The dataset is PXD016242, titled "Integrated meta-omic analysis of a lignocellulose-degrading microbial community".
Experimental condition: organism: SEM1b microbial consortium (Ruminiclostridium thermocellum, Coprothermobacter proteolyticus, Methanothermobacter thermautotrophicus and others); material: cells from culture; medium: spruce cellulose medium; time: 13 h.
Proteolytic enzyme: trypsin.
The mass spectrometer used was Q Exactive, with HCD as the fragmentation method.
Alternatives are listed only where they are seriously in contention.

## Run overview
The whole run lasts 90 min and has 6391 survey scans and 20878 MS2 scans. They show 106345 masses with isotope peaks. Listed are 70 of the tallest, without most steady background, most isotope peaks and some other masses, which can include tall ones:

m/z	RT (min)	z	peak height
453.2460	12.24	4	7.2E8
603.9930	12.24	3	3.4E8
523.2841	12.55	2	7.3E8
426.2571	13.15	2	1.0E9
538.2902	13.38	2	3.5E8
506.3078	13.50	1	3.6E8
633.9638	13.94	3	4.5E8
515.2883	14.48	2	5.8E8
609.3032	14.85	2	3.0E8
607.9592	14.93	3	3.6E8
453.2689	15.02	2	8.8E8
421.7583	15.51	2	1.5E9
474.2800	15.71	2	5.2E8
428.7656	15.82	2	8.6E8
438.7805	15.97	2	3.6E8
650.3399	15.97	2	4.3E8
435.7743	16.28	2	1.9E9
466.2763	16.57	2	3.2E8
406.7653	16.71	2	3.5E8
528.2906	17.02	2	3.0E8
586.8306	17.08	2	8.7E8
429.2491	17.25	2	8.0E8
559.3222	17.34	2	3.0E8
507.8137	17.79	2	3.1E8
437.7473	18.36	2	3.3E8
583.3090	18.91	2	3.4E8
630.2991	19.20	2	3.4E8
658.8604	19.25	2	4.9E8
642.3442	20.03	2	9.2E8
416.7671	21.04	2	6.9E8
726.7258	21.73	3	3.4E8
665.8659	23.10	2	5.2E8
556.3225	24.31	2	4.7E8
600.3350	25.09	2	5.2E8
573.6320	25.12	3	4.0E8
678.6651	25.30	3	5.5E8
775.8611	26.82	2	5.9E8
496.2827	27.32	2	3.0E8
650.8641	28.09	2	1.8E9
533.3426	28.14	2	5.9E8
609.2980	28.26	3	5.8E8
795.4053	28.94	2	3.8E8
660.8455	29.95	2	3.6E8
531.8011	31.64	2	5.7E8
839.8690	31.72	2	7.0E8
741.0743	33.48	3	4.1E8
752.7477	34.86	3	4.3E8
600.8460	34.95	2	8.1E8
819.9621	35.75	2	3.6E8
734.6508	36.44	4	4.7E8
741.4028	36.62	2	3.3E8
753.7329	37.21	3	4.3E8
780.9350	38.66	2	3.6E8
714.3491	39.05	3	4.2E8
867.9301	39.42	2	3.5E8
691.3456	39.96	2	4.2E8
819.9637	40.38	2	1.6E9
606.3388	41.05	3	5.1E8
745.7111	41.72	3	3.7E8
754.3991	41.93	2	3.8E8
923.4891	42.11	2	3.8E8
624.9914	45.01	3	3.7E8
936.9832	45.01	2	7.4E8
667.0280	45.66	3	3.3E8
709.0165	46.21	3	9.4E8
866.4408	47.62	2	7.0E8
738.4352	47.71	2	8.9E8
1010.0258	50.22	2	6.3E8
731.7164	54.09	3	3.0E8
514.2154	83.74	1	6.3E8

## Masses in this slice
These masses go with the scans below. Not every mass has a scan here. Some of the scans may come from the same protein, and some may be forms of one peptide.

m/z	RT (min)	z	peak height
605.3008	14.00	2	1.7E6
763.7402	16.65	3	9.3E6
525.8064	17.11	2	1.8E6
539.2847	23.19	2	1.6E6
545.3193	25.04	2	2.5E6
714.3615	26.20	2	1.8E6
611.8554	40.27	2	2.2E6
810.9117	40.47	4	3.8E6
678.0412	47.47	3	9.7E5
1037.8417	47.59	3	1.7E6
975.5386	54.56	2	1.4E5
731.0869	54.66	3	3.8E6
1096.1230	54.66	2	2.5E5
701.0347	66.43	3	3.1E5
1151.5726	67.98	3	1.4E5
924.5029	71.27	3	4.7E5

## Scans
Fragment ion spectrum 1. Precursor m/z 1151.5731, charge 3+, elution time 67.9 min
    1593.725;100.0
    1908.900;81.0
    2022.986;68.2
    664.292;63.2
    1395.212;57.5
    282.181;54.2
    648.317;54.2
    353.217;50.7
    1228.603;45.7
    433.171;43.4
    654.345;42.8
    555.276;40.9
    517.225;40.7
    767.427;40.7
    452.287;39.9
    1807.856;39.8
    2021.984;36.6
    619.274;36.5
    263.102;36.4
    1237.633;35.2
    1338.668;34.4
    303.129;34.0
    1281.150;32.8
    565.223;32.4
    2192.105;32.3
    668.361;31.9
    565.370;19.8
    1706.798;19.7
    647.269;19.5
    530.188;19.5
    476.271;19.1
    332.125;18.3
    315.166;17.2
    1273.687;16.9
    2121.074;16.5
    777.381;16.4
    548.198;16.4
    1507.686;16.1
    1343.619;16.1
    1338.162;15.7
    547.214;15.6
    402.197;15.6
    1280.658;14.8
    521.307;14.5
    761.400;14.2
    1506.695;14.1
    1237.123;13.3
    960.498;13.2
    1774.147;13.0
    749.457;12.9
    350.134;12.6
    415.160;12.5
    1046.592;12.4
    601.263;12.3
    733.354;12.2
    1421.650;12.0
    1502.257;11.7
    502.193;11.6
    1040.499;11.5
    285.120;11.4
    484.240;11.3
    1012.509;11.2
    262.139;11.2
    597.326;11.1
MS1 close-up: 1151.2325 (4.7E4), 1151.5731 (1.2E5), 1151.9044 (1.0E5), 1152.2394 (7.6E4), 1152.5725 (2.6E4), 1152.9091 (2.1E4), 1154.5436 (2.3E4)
Peak annotations: 262.139 -> y2 | 476.271 -> y4 | 648.317 -> y6 | 761.400 -> y7 | 960.498 -> y9 | 1228.603 -> y11 | 1343.619 -> y12 | 1506.695 -> y13 | 1593.725 -> y14 | 1706.798 -> y15 | 1807.856 -> y16 | 1908.900 -> y17 | 2021.984 -> y18 | 2121.074 -> y19 | 2192.105 -> y20 | 1237.123 -> y23(2+) | 1280.658 -> y24(2+) | 1338.162 -> y25(2+) | 263.102 -> b2 | 350.134 -> b3 | 565.223 -> b5 | 664.292 -> b6 | 777.381 -> b7 | 332.125 -> b3-18 | 433.171 -> b4-18 | 547.214 -> b5-18 | 548.198 -> b5-17 | 647.269 -> b6-17 | 282.181 -> int. PLA | 285.120 -> int. STN-18 | 303.129 -> int. STN | 315.166 -> int. TNV | 353.217 -> int. PLAA | 402.197 -> int. STNV | 452.287 -> int. PLAAV | 565.370 -> int. PLAAVI | 1237.633 -> y23(2+) iso1 | 1281.150 -> y24(2+) iso1 | 1338.668 -> y25(2+) iso1 | 1507.686 -> y13 iso1 | 2022.986 -> y18 iso1
Putative peptide: FDSTNVIDSPLAAVITTISYDHMAQLGDTLDK as its M+1 isotope
Match probability: 99%

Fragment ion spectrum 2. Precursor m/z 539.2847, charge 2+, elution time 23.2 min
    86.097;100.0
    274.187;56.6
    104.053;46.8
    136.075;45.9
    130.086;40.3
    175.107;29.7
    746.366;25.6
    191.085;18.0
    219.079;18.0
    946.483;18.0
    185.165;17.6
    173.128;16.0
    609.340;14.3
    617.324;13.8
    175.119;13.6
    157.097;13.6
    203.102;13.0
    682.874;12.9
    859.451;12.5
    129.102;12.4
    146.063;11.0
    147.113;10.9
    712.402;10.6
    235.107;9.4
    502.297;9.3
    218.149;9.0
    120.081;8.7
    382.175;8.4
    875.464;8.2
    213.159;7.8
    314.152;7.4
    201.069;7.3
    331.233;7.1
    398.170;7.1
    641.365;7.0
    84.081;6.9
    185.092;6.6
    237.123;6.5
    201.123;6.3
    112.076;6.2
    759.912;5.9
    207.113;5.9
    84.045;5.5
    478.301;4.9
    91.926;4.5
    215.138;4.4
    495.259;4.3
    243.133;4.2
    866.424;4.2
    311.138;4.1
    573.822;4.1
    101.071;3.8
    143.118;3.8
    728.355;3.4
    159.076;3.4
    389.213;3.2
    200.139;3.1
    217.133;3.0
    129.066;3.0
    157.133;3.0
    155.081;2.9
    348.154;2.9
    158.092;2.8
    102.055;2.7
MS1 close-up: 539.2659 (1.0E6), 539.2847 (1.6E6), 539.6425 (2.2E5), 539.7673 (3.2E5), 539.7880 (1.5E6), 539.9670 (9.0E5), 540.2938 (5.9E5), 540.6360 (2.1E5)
Peak annotations: 147.113 -> y1 | 218.149 -> y2 | 331.233 -> y3 | 478.301 -> y4 | 641.365 -> y5 | 712.402 -> y6 | 875.464 -> y7 | 203.102 -> b2 | 129.102 -> y1-18 | 130.086 -> y1-17 | 200.139 -> y2-18 | 201.123 -> y2-17 | 185.092 -> b2-18 | 348.154 -> b3-18 | 175.107 -> a2 | 382.175 -> int. AYF | 398.170 -> int. YAY | 495.259 -> int. AYFL | 84.081 -> K-17 immonium | 86.097 -> L/I immonium | 120.081 -> F immonium | 136.075 -> Y immonium
Putative peptide: TTYAYFLAK
Match probability: 99%

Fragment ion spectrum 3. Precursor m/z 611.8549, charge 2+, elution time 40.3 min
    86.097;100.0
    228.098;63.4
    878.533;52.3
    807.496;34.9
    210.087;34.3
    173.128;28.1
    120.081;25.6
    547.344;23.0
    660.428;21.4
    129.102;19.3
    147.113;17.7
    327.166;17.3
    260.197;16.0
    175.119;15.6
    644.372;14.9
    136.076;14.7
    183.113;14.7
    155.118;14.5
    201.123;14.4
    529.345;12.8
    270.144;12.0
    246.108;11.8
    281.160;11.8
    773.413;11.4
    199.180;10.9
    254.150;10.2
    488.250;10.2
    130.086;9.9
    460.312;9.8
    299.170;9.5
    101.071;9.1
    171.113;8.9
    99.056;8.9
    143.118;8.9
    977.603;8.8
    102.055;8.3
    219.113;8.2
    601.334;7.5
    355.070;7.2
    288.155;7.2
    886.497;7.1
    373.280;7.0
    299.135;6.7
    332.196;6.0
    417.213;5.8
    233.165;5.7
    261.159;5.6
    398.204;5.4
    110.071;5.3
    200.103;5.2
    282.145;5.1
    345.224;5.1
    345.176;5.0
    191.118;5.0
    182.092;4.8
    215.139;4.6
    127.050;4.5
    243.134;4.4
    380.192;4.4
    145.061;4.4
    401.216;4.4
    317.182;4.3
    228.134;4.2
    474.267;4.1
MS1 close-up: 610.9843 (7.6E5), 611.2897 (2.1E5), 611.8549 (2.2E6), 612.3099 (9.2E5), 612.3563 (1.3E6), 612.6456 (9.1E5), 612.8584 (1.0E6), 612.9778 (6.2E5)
Peak annotations: 147.113 -> y1 | 260.197 -> y2 | 373.280 -> y3 | 460.312 -> y4 | 547.344 -> y5 | 660.428 -> y6 | 807.496 -> y7 | 878.533 -> y8 | 977.603 -> y9 | 145.061 -> b2 | 246.108 -> b3 | 345.176 -> b4 | 129.102 -> y1-18 | 130.086 -> y1-17 | 127.050 -> b2-18 | 228.098 -> b3-18 | 327.166 -> b4-18 | 398.204 -> b5-18 | 317.182 -> a4 | 143.118 -> int. VA-28 | 171.113 -> int. VA | 173.128 -> int. TV-28 | 183.113 -> int. TV-18 | 191.118 -> int. AF-28 | 201.123 -> int. TV | 219.113 -> int. AF | 233.165 -> int. FI-28 | 261.159 -> int. FI | 270.144 -> int. STV-18 | 288.155 -> int. STV | 332.196 -> int. AFI | 86.097 -> L/I immonium | 120.081 -> F immonium
Putative peptide: GSTVAFISSILK
Match probability: 99%
Probable co-eluting peptide: YDESNIQVLEGLEAVR [z=3] - 175.119 -> y1 | 345.224 -> y3 | 474.267 -> y4 | 644.372 -> y6 | 773.413 -> y7 | 886.497 -> y8

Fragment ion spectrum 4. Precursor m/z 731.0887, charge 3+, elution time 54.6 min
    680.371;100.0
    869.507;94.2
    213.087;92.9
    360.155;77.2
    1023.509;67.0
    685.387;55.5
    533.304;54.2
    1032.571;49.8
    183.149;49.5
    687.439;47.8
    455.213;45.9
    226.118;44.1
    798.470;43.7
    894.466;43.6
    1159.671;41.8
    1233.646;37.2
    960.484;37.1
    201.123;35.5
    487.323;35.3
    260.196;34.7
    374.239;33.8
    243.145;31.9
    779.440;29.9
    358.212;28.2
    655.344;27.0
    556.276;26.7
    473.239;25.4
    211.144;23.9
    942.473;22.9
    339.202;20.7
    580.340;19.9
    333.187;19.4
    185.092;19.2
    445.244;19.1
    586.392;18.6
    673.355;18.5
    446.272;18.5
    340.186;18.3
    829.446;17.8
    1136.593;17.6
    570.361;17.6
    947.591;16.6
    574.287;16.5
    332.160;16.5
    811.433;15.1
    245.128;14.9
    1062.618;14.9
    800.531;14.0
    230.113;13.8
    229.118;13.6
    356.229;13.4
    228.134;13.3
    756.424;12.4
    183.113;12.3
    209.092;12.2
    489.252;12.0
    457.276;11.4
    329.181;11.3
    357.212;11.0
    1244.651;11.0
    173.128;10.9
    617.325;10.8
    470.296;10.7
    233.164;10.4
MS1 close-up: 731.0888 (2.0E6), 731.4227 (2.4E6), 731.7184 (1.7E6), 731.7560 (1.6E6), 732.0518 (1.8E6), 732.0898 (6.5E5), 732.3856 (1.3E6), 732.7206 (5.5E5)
Peak annotations: 260.196 -> y2 | 374.239 -> y3 | 487.323 -> y4 | 586.392 -> y5 | 687.439 -> y6 | 800.531 -> y7 | 947.591 -> y8 | 1062.618 -> y9 | 1159.671 -> y10 | 580.340 -> y10(2+) | 358.212 -> b3 | 457.276 -> b4 | 570.361 -> b5 | 685.387 -> b6 | 798.470 -> b7 | 869.507 -> b8 | 1032.571 -> b9 | 1244.651 -> b11 | 356.229 -> y3-18 | 357.212 -> y3-17 | 470.296 -> y4-17 | 329.181 -> int. TQV | 332.160 -> int. AYP | 360.155 -> int. PDF | 445.244 -> int. IAYP | 473.239 -> int. PDFI | 574.287 -> int. PDFIT | 673.355 -> int. PDFITV
Putative peptide: KTQVLDIAYPDFITVLNKL
Match probability: 90%
Probable co-eluting peptide: EVDKPFLMPIEDVFSITGR [z=3] - 229.118 -> b2 | 333.187 -> y3 | 446.272 -> y4 | 533.304 -> y5 | 680.371 -> y6 | 779.440 -> y7 | 829.446 -> b7 | 894.466 -> y8 | 960.484 -> b8 | 1023.509 -> y9 | 1136.593 -> y10 | 1233.646 -> y11

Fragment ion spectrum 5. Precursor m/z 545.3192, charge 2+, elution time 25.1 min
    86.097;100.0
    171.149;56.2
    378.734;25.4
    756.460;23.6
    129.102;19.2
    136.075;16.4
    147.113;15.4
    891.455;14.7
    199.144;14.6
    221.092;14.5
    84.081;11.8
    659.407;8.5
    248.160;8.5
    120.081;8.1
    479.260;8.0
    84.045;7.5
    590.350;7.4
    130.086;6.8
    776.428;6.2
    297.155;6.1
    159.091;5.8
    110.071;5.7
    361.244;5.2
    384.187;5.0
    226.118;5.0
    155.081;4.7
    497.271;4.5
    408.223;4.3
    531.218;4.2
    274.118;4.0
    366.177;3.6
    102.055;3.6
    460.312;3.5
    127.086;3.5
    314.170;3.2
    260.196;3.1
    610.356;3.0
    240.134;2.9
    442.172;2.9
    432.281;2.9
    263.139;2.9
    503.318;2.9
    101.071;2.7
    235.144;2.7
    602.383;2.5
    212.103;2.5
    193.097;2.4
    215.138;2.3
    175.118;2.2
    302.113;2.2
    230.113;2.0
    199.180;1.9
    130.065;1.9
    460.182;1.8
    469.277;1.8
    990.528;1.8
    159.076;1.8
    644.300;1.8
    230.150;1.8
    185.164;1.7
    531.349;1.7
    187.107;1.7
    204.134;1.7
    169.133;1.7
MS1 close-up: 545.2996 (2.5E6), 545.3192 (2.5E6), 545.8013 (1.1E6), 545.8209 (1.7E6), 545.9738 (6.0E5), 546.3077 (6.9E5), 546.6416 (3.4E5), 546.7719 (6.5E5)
Peak annotations: 147.113 -> y1 | 260.196 -> y2 | 460.312 -> y4 | 531.349 -> y5 | 602.383 -> y6 | 659.407 -> y7 | 756.460 -> y8 | 378.734 -> y8(2+) | 221.092 -> b2 | 129.102 -> y1-18 | 130.086 -> y1-17 | 193.097 -> a2 | 127.086 -> int. PG-28 | 155.081 -> int. PG | 159.076 -> int. AS | 212.103 -> int. AAS-18 | 226.118 -> int. PGA | 230.113 -> int. AAS | 297.155 -> int. PGAA | 384.187 -> int. PGAAS | 497.271 -> int. PGAASI | 84.081 -> K-17 immonium | 86.097 -> L/I immonium | 136.075 -> Y immonium
Putative peptide: YGIPGAASIIK
Match probability: 99%

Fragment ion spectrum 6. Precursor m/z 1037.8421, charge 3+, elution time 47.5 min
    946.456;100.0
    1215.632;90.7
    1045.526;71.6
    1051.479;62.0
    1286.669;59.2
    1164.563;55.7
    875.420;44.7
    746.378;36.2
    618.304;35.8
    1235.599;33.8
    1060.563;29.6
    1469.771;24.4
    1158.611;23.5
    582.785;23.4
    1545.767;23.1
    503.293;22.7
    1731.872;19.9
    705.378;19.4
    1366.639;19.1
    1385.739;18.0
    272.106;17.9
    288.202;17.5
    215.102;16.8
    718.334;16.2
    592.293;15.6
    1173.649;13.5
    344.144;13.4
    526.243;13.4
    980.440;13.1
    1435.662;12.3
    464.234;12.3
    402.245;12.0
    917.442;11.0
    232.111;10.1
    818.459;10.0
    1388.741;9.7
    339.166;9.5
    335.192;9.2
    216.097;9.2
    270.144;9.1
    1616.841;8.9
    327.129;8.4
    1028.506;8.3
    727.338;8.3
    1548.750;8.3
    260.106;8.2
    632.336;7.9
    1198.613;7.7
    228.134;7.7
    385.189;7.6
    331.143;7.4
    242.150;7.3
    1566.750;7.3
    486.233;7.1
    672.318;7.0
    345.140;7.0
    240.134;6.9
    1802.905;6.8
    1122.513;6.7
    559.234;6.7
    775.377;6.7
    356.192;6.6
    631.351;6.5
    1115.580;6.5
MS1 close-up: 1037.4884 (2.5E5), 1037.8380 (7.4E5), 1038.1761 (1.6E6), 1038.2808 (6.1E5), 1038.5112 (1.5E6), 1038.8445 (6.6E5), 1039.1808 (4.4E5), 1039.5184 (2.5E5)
Peak annotations: 288.202 -> y2 | 402.245 -> y3 | 503.293 -> y4 | 632.336 -> y5 | 746.378 -> y6 | 875.420 -> y7 | 946.456 -> y8 | 1045.526 -> y9 | 1158.611 -> y10 | 1215.632 -> y11 | 1286.669 -> y12 | 1385.739 -> y13 | 1545.767 -> y14 | 980.440 -> b10 | 1051.479 -> b11 | 526.243 -> b11(2+) | 1164.563 -> b12 | 582.785 -> b12(2+) | 1235.599 -> b13 | 618.304 -> b13(2+) | 1366.639 -> b14 | 727.338 -> b15(2+) | 1566.750 -> b16 | 1028.506 -> y9-17 | 1198.613 -> y11-17 | 240.134 -> b3-18 | 1435.662 -> b15-18 | 718.334 -> b15-18(2+) | 1548.750 -> b16-18 | 216.097 -> int. TN | 228.134 -> int. NI | 232.111 -> int. C[+57.0215]V-28 | 242.150 -> int. AGL | 260.106 -> int. C[+57.0215]V | 327.129 -> int. NET-18 | 331.143 -> int. C[+57.0215]VA | 345.140 -> int. NET
Putative peptide: GTVVEGHNDAAIAMSLC[+57.0215]VAGLVAENETNIR
Match probability: 99%

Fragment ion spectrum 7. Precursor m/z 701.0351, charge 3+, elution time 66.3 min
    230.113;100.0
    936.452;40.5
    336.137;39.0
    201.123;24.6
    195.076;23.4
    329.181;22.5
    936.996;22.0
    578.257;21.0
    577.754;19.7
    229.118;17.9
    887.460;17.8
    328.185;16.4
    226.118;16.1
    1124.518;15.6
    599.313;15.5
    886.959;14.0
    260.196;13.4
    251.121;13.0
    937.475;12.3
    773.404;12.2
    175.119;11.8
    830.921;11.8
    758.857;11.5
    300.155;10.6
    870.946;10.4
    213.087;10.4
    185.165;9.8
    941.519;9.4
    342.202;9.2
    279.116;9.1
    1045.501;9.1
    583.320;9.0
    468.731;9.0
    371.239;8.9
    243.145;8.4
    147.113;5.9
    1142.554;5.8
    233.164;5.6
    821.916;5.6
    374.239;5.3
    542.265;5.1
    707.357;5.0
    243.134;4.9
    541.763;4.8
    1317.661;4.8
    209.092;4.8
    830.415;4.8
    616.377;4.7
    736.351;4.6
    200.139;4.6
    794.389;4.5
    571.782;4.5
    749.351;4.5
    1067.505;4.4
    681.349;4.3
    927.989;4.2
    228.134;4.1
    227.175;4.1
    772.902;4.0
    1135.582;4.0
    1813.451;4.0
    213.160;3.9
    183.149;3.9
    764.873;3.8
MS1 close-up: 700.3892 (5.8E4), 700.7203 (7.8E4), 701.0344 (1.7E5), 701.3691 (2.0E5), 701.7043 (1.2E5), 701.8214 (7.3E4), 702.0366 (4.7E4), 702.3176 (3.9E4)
Peak annotations: 260.196 -> y2 | 374.239 -> y3 | 599.313 -> y10(2+) | 772.902 -> y13(2+) | 830.415 -> y14(2+) | 886.959 -> y15(2+) | 230.113 -> b2 | 329.181 -> b3 | 707.357 -> y12-18(2+) | 927.989 -> y16-17(2+) | 213.087 -> b2-17 | 300.155 -> int. DIA | 328.185 -> int. VLD | 342.202 -> int. LDI | 887.460 -> y15(2+) iso1
Putative peptide: TQVLDIAYPDFITVLNKL with a calcium ion in place of two protons (+37.947 Da) (unlocalised)
Match probability: 40%

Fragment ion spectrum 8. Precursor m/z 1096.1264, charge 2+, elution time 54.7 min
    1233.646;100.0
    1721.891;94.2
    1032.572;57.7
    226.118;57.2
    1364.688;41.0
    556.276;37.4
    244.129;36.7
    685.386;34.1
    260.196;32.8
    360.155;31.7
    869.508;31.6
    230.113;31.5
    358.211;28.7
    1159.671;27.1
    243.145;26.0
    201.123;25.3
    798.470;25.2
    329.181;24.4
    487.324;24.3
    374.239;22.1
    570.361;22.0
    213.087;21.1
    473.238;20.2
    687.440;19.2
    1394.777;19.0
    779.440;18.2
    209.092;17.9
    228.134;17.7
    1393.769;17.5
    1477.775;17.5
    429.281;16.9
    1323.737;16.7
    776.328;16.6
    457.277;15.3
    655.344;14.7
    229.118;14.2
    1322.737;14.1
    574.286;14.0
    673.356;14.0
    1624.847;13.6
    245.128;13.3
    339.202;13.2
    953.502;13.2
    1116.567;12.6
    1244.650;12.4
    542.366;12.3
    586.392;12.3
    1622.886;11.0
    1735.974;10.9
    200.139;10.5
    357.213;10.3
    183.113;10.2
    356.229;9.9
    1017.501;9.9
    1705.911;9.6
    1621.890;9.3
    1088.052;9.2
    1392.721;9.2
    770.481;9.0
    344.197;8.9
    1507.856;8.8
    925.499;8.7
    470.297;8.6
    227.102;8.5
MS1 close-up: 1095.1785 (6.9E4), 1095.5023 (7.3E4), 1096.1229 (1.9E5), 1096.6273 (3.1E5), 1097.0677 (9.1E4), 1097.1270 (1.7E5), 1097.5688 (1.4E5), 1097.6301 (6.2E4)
The same neutral mass as scan 4, in a different charge state and at about the same time. Recurring here: scan 4's b9, b11, y2, y3, y4, y5, y6 and y10.
Peak annotations: 260.196 -> y2 | 374.239 -> y3 | 487.324 -> y4 | 586.392 -> y5 | 687.440 -> y6 | 1159.671 -> y10 | 1322.737 -> y11 | 1393.769 -> y12 | 1621.890 -> y14 | 358.211 -> b3 | 457.277 -> b4 | 570.361 -> b5 | 685.386 -> b6 | 798.470 -> b7 | 869.508 -> b8 | 1032.572 -> b9 | 1244.650 -> b11 | 356.229 -> y3-18 | 357.213 -> y3-17 | 470.297 -> y4-17 | 429.281 -> a4 | 542.366 -> a5 | 770.481 -> a7 | 329.181 -> int. TQV | 360.155 -> int. PDF | 473.238 -> int. PDFI | 574.286 -> int. PDFIT | 673.356 -> int. PDFITV | 1323.737 -> y11 iso1 | 1394.777 -> y12 iso1 | 1622.886 -> y14 iso1
Putative peptide: KTQVLDIAYPDFITVLNKL
Match probability: 99%
Probable co-eluting peptide: EVDKPFLMPIEDVFSITGR [z=2] - 229.118 -> b2 | 779.440 -> y7 | 1233.646 -> y11 | 1364.688 -> y12 | 1477.775 -> y13 | 1624.847 -> y14 | 1721.891 -> y15

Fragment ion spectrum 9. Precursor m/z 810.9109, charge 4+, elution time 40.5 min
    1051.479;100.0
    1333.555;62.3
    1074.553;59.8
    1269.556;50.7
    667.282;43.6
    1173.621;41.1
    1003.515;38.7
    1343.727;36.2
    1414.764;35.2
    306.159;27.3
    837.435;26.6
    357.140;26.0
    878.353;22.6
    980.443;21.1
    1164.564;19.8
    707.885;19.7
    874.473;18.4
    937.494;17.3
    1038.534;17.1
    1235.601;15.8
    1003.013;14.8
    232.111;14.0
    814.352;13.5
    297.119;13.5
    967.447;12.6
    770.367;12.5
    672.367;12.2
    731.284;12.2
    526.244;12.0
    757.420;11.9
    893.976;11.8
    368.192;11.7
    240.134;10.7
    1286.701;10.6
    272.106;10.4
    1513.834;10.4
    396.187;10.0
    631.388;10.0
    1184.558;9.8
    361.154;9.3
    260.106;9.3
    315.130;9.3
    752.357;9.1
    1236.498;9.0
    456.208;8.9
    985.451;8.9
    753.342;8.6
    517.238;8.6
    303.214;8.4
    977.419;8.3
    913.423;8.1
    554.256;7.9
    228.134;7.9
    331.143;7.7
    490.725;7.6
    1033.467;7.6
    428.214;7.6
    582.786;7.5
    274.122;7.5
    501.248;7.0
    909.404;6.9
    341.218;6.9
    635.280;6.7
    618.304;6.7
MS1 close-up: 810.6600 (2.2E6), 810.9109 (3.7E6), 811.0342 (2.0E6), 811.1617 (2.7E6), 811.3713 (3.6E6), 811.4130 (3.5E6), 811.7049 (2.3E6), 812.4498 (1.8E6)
Peak annotations: 303.214 -> y2 | 631.388 -> y5 | 874.473 -> y7 | 1003.515 -> y8 | 1074.553 -> y9 | 1173.621 -> y10 | 1286.701 -> y11 | 1343.727 -> y12 | 672.367 -> y12(2+) | 1414.764 -> y13 | 707.885 -> y13(2+) | 1513.834 -> y14 | 757.420 -> y14(2+) | 837.435 -> y15(2+) | 893.976 -> y16(2+) | 937.494 -> y17(2+) | 1003.013 -> y18(2+) | 1038.534 -> y19(2+) | 909.404 -> b9 | 980.443 -> b10 | 490.725 -> b10(2+) | 1051.479 -> b11 | 526.244 -> b11(2+) | 1164.564 -> b12 | 582.786 -> b12(2+) | 1235.601 -> b13 | 618.304 -> b13(2+) | 913.423 -> b18(2+) | 240.134 -> b3-18 | 1033.467 -> b11-18 | 517.238 -> b11-18(2+) | 228.134 -> int. NI | 232.111 -> int. C[+57.0215]V-28 | 260.106 -> int. C[+57.0215]V | 274.122 -> int. LC[+57.0215] | 297.119 -> int. AEN-18 | 315.130 -> int. AEN | 331.143 -> int. C[+57.0215]VA | 341.218 -> int. VAGL | 361.154 -> int. SLC[+57.0215]
Putative peptide: GTVVEGHNDAAIAMSLC[+57.0215]VAGLVAENETNIRK as its M+1 isotope
Match probability: 99%

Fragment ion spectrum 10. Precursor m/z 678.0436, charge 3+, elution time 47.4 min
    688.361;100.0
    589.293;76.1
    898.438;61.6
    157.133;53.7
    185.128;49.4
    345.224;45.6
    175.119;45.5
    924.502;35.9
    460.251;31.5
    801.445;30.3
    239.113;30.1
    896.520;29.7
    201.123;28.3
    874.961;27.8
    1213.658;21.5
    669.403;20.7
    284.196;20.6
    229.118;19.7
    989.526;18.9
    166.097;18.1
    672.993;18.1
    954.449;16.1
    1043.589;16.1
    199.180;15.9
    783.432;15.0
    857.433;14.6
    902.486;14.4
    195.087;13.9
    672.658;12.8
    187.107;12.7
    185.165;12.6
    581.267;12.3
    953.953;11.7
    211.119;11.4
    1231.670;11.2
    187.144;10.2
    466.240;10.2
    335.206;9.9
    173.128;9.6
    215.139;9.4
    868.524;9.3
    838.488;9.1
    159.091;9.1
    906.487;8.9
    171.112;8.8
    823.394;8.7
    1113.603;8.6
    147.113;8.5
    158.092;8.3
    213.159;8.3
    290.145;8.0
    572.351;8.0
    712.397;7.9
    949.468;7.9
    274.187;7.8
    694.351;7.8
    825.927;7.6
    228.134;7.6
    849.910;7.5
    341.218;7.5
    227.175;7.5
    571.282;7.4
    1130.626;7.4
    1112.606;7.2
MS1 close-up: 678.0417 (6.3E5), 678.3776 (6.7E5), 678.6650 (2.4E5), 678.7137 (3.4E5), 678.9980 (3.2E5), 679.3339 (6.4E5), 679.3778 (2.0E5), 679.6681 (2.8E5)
Peak annotations: 175.119 -> y1 | 274.187 -> y2 | 345.224 -> y3 | 460.251 -> y4 | 589.293 -> y5 | 688.361 -> y6 | 801.445 -> y7 | 902.486 -> y8 | 989.526 -> y9 | 874.961 -> y15(2+) | 924.502 -> y16(2+) | 185.128 -> b2 | 284.196 -> b3 | 783.432 -> b7 | 896.520 -> b8 | 1043.589 -> b9 | 1130.626 -> b10 | 1231.670 -> b11 | 158.092 -> y1-17 | 571.282 -> y5-18 | 1112.606 -> b10-18 | 1113.603 -> b10-17 | 1213.658 -> b11-18 | 157.133 -> a2 | 868.524 -> a8 | 171.112 -> int. AV | 185.165 -> int. LV-28 | 187.144 -> int. TL-28 | 201.123 -> int. VE-28 | 213.159 -> int. LV | 215.139 -> int. TL | 229.118 -> int. VE
Putative peptide: ALVVDRELFSTLVEDAVR
Match probability: 99%

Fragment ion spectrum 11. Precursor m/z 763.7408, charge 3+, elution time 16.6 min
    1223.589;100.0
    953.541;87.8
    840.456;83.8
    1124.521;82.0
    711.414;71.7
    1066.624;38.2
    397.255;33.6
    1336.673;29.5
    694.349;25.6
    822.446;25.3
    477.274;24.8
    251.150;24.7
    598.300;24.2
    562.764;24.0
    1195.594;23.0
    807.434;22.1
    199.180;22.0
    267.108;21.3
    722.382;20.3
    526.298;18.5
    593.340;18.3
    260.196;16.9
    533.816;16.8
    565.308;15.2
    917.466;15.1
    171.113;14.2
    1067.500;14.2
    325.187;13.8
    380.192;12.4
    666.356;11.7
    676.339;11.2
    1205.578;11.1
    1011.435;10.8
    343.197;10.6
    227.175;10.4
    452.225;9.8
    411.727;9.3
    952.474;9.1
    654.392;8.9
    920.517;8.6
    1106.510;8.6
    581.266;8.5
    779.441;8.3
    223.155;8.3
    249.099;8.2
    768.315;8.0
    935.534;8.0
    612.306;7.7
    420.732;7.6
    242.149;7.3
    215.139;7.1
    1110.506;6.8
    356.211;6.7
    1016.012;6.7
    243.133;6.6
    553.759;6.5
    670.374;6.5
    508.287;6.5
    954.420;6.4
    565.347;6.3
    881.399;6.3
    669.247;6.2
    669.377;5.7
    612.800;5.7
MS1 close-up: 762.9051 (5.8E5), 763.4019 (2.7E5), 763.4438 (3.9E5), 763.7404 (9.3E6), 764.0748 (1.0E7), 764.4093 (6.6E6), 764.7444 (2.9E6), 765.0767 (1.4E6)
Peak annotations: 260.196 -> y2 | 397.255 -> y3 | 526.298 -> y4 | 654.392 -> y5 | 711.414 -> y6 | 356.211 -> y6(2+) | 840.456 -> y7 | 420.732 -> y7(2+) | 953.541 -> y8 | 477.274 -> y8(2+) | 1066.624 -> y9 | 533.816 -> y9(2+) | 669.377 -> y12(2+) | 917.466 -> y16(2+) | 171.113 -> b2 | 242.149 -> b3 | 343.197 -> b4 | 593.340 -> b6 | 722.382 -> b7 | 952.474 -> b9 | 1067.500 -> b10 | 1124.521 -> b11 | 562.764 -> b11(2+) | 1223.589 -> b12 | 1336.673 -> b13 | 508.287 -> y4-18 | 822.446 -> y7-18 | 411.727 -> y7-18(2+) | 935.534 -> y8-18 | 325.187 -> b4-18 | 1106.510 -> b11-18 | 553.759 -> b11-18(2+) | 1205.578 -> b12-18 | 565.347 -> a6 | 1195.594 -> a12 | 199.180 -> int. II-28 | 215.139 -> int. TL | 223.155 -> int. LH-28 | 227.175 -> int. II | 243.133 -> int. IE | 249.099 -> int. HE-18 | 251.150 -> int. LH | 267.108 -> int. HE | 380.192 -> int. LHE | 452.225 -> int. GKEH
Putative peptide: LGATLHETEDGVIIEGKEHLK
Match probability: 99%

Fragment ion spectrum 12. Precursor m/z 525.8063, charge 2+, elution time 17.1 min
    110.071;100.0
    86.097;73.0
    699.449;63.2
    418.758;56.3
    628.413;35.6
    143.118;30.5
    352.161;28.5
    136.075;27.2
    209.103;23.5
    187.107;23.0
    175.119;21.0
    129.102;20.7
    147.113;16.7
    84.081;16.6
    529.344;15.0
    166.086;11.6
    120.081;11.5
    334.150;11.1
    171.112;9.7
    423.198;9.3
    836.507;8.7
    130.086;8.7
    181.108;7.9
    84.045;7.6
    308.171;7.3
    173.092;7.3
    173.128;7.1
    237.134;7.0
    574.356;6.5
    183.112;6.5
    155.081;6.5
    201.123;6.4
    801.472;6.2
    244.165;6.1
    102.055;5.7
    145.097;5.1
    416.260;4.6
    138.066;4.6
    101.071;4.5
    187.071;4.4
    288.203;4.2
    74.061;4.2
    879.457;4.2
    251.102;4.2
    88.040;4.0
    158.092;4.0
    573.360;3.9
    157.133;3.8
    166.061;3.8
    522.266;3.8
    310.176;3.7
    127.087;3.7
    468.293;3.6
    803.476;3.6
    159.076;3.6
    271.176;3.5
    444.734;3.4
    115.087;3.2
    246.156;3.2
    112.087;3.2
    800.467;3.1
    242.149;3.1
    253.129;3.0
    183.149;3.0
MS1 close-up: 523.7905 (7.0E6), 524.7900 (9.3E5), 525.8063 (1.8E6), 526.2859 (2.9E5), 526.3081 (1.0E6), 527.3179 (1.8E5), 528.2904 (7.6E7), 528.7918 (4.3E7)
Peak annotations: 175.119 -> y1 | 288.203 -> y2 | 416.260 -> y3 | 529.344 -> y4 | 628.413 -> y5 | 699.449 -> y6 | 836.507 -> y7 | 418.758 -> y7(2+) | 468.293 -> y8(2+) | 352.161 -> b3 | 423.198 -> b4 | 522.266 -> b5 | 158.092 -> y1-17 | 271.176 -> y2-17 | 334.150 -> b3-18 | 88.040 -> a1 | 187.107 -> a2 | 143.118 -> int. AV-28 | 171.112 -> int. AV | 181.108 -> int. HA-28 | 209.103 -> int. HA | 237.134 -> int. VH | 242.149 -> int. IQ | 308.171 -> int. VHA | 84.045 -> Q-17 immonium | 86.097 -> L/I immonium | 101.071 -> Q immonium | 110.071 -> H immonium | 112.087 -> R-17 immonium
Putative peptide: DVHAVIQLR
Match probability: 99%

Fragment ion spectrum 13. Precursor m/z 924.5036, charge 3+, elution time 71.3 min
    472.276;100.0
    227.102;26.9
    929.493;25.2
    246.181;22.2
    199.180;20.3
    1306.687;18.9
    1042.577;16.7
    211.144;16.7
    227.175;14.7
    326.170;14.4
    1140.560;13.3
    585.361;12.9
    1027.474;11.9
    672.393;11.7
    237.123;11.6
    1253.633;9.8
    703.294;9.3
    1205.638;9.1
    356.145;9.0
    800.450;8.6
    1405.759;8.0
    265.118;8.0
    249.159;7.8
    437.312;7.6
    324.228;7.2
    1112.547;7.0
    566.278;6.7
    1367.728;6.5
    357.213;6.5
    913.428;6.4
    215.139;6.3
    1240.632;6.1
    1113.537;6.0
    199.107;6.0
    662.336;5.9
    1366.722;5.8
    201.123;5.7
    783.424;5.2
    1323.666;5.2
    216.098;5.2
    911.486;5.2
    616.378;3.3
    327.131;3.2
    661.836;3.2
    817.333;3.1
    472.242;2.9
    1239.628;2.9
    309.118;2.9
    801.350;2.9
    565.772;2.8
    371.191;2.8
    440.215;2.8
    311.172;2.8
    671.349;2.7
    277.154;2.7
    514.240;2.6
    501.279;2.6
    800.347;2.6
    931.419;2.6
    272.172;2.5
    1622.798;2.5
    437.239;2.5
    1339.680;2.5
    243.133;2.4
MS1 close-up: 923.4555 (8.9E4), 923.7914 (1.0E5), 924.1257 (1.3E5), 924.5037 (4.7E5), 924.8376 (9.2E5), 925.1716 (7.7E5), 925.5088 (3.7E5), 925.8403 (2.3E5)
Peak annotations: 246.181 -> y2 | 472.276 -> y4 | 585.361 -> y5 | 672.393 -> y6 | 800.450 -> y7 | 929.493 -> y8 | 1042.577 -> y9 | 1205.638 -> y10 | 1306.687 -> y11 | 1405.759 -> y12 | 227.175 -> b2 | 324.228 -> b3 | 437.312 -> b4 | 1253.633 -> b12 | 1366.722 -> b13 | 357.213 -> y3-18 | 783.424 -> y7-17 | 911.486 -> y8-18 | 199.180 -> a2 | 199.107 -> int. PE-28 | 201.123 -> int. VT | 211.144 -> int. IP | 215.139 -> int. IE-28 | 216.098 -> int. QS | 227.102 -> int. PE | 237.123 -> int. TY-28 | 243.133 -> int. IE | 249.159 -> int. YI-28 | 265.118 -> int. TY | 277.154 -> int. YI | 326.170 -> int. PEV | 356.145 -> int. PEE | 371.191 -> int. IEQ | 437.239 -> int. PLPE | 566.278 -> int. PLPEE | 703.294 -> int. PEESM[+15.9949]L | 1367.728 -> b13 iso1
Putative peptide: LIPLPEESM[+15.9949]LGGLVTYIEQSLPEVK
Match probability: 90%

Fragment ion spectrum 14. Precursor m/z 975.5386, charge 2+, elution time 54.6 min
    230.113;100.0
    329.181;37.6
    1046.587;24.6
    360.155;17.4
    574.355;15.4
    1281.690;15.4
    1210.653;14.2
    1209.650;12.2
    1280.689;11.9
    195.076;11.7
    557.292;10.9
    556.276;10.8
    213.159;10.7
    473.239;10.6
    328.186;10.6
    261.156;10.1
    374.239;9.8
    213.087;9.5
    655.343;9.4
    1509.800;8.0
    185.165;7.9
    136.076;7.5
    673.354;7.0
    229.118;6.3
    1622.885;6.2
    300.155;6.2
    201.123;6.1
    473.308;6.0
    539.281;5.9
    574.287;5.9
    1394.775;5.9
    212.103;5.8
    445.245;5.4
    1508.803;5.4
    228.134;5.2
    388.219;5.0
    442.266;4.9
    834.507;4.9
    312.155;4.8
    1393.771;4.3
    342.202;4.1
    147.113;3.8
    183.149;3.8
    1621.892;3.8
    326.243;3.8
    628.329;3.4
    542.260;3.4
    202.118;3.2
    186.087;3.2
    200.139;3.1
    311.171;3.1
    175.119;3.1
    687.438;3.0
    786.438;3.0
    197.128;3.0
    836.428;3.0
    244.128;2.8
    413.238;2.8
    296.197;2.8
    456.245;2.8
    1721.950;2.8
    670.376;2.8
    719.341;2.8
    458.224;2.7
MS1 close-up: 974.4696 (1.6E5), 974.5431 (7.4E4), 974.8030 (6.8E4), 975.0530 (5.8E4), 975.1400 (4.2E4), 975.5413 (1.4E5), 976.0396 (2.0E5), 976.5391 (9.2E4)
Peak annotations: 147.113 -> y1 | 261.156 -> y2 | 374.239 -> y3 | 473.308 -> y4 | 574.355 -> y5 | 687.438 -> y6 | 834.507 -> y7 | 1046.587 -> y9 | 1209.650 -> y10 | 1280.689 -> y11 | 1393.771 -> y12 | 1508.803 -> y13 | 1621.892 -> y14 | 230.113 -> b2 | 329.181 -> b3 | 442.266 -> b4 | 557.292 -> b5 | 670.376 -> b6 | 244.128 -> y2-17 | 212.103 -> b2-18 | 213.087 -> b2-17 | 311.171 -> b3-18 | 312.155 -> b3-17 | 539.281 -> b5-18 | 202.118 -> a2 | 185.165 -> int. VL-28 | 200.139 -> int. QV-28 | 201.123 -> int. TV | 213.159 -> int. VL | 228.134 -> int. QV | 229.118 -> int. LD | 300.155 -> int. DIA | 328.186 -> int. VLD | 342.202 -> int. LDI | 360.155 -> int. PDF | 413.238 -> int. LDIA | 445.245 -> int. IAYP | 456.245 -> int. QVLD | 473.239 -> int. PDFI | 574.287 -> int. PDFIT | 673.354 -> int. PDFITV | 136.076 -> Y immonium | 1210.653 -> y10 iso1 | 1281.690 -> y11 iso1 | 1394.775 -> y12 iso1 | 1509.800 -> y13 iso1 | 1622.885 -> y14 iso1
Putative peptide: TQVLDIAYPDFITVLNK
Match probability: 90%

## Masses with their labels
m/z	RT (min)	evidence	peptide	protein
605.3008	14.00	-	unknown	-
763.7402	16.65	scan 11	LGATLHETEDGVIIEGKEHLK	aroA
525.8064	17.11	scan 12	DVHAVIQLR	trmFO
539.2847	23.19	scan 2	TTYAYFLAK	UDP-N-acetylmuramoylalanyl-D-glutamate-2, 6-diaminopimelate ligase, putative (B5Y9J9)
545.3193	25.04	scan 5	YGIPGAASIIK	UDP-N-acetylmuramoylalanyl-D-glutamate-2, 6-diaminopimelate ligase, putative (B5Y9J9)
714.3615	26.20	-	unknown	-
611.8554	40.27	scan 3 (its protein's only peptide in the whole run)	GSTVAFISSILK	Dihydrofolate synthase/folylpolyglutamate synthase (A3DF87) (rests on one peptide)
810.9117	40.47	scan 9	GTVVEGHNDAAIAMSLC[+57.0215]VAGLVAENETNIRK as its M+1 isotope	aroA
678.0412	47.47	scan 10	ALVVDRELFSTLVEDAVR	trmFO
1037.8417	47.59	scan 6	GTVVEGHNDAAIAMSLC[+57.0215]VAGLVAENETNIR	aroA
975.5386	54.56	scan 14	TQVLDIAYPDFITVLNK	aroA
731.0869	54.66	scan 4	KTQVLDIAYPDFITVLNKL	aroA
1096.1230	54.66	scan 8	KTQVLDIAYPDFITVLNKL	aroA
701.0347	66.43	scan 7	TQVLDIAYPDFITVLNKL and a calcium ion in place of two protons (+37.947 Da), position not fixed by the fragments (only a guess)	aroA, if the peptide is right
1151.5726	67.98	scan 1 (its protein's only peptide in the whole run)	FDSTNVIDSPLAAVITTISYDHMAQLGDTLDK as its M+1 isotope	Dihydrofolate synthase/folylpolyglutamate synthase (A3DF87) (rests on one peptide)
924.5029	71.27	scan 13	LIPLPEESM[+15.9949]LGGLVTYIEQSLPEVK	trmFO

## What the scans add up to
- Scans 1 and 3: 2 peptides of Dihydrofolate synthase/folylpolyglutamate synthase (Cthe_1384, A3DF87, Acetivibrio thermocellus). These scans cover residues 51-62 and 149-180 of its 428 residues.
- Scans 2 and 5: 2 peptides of UDP-N-acetylmuramoylalanyl-D-glutamate-2, 6-diaminopimelate ligase, putative (COPRO5265_1137, B5Y9J9, Coprothermobacter proteolyticus). These scans cover residues 193-201 and 365-375 of its 433 residues.
- Scans 4, 6, 8, 9, 11 and 14: 5 peptides of 3-phosphoshikimate 1-carboxyvinyltransferase (aroA, A3DGD9, Acetivibrio thermocellus). These scans cover residues 354-423 of its 423 residues. Scan 7 may belong here too.
- Scans 10, 12 and 13: 3 peptides of Methylenetetrahydrofolate--tRNA-(uracil-5-)-methyltransferase TrmFO (trmFO, B5Y8G1, Coprothermobacter proteolyticus). These scans cover residues 91-108, 256-264 and 365-389 of its 432 residues.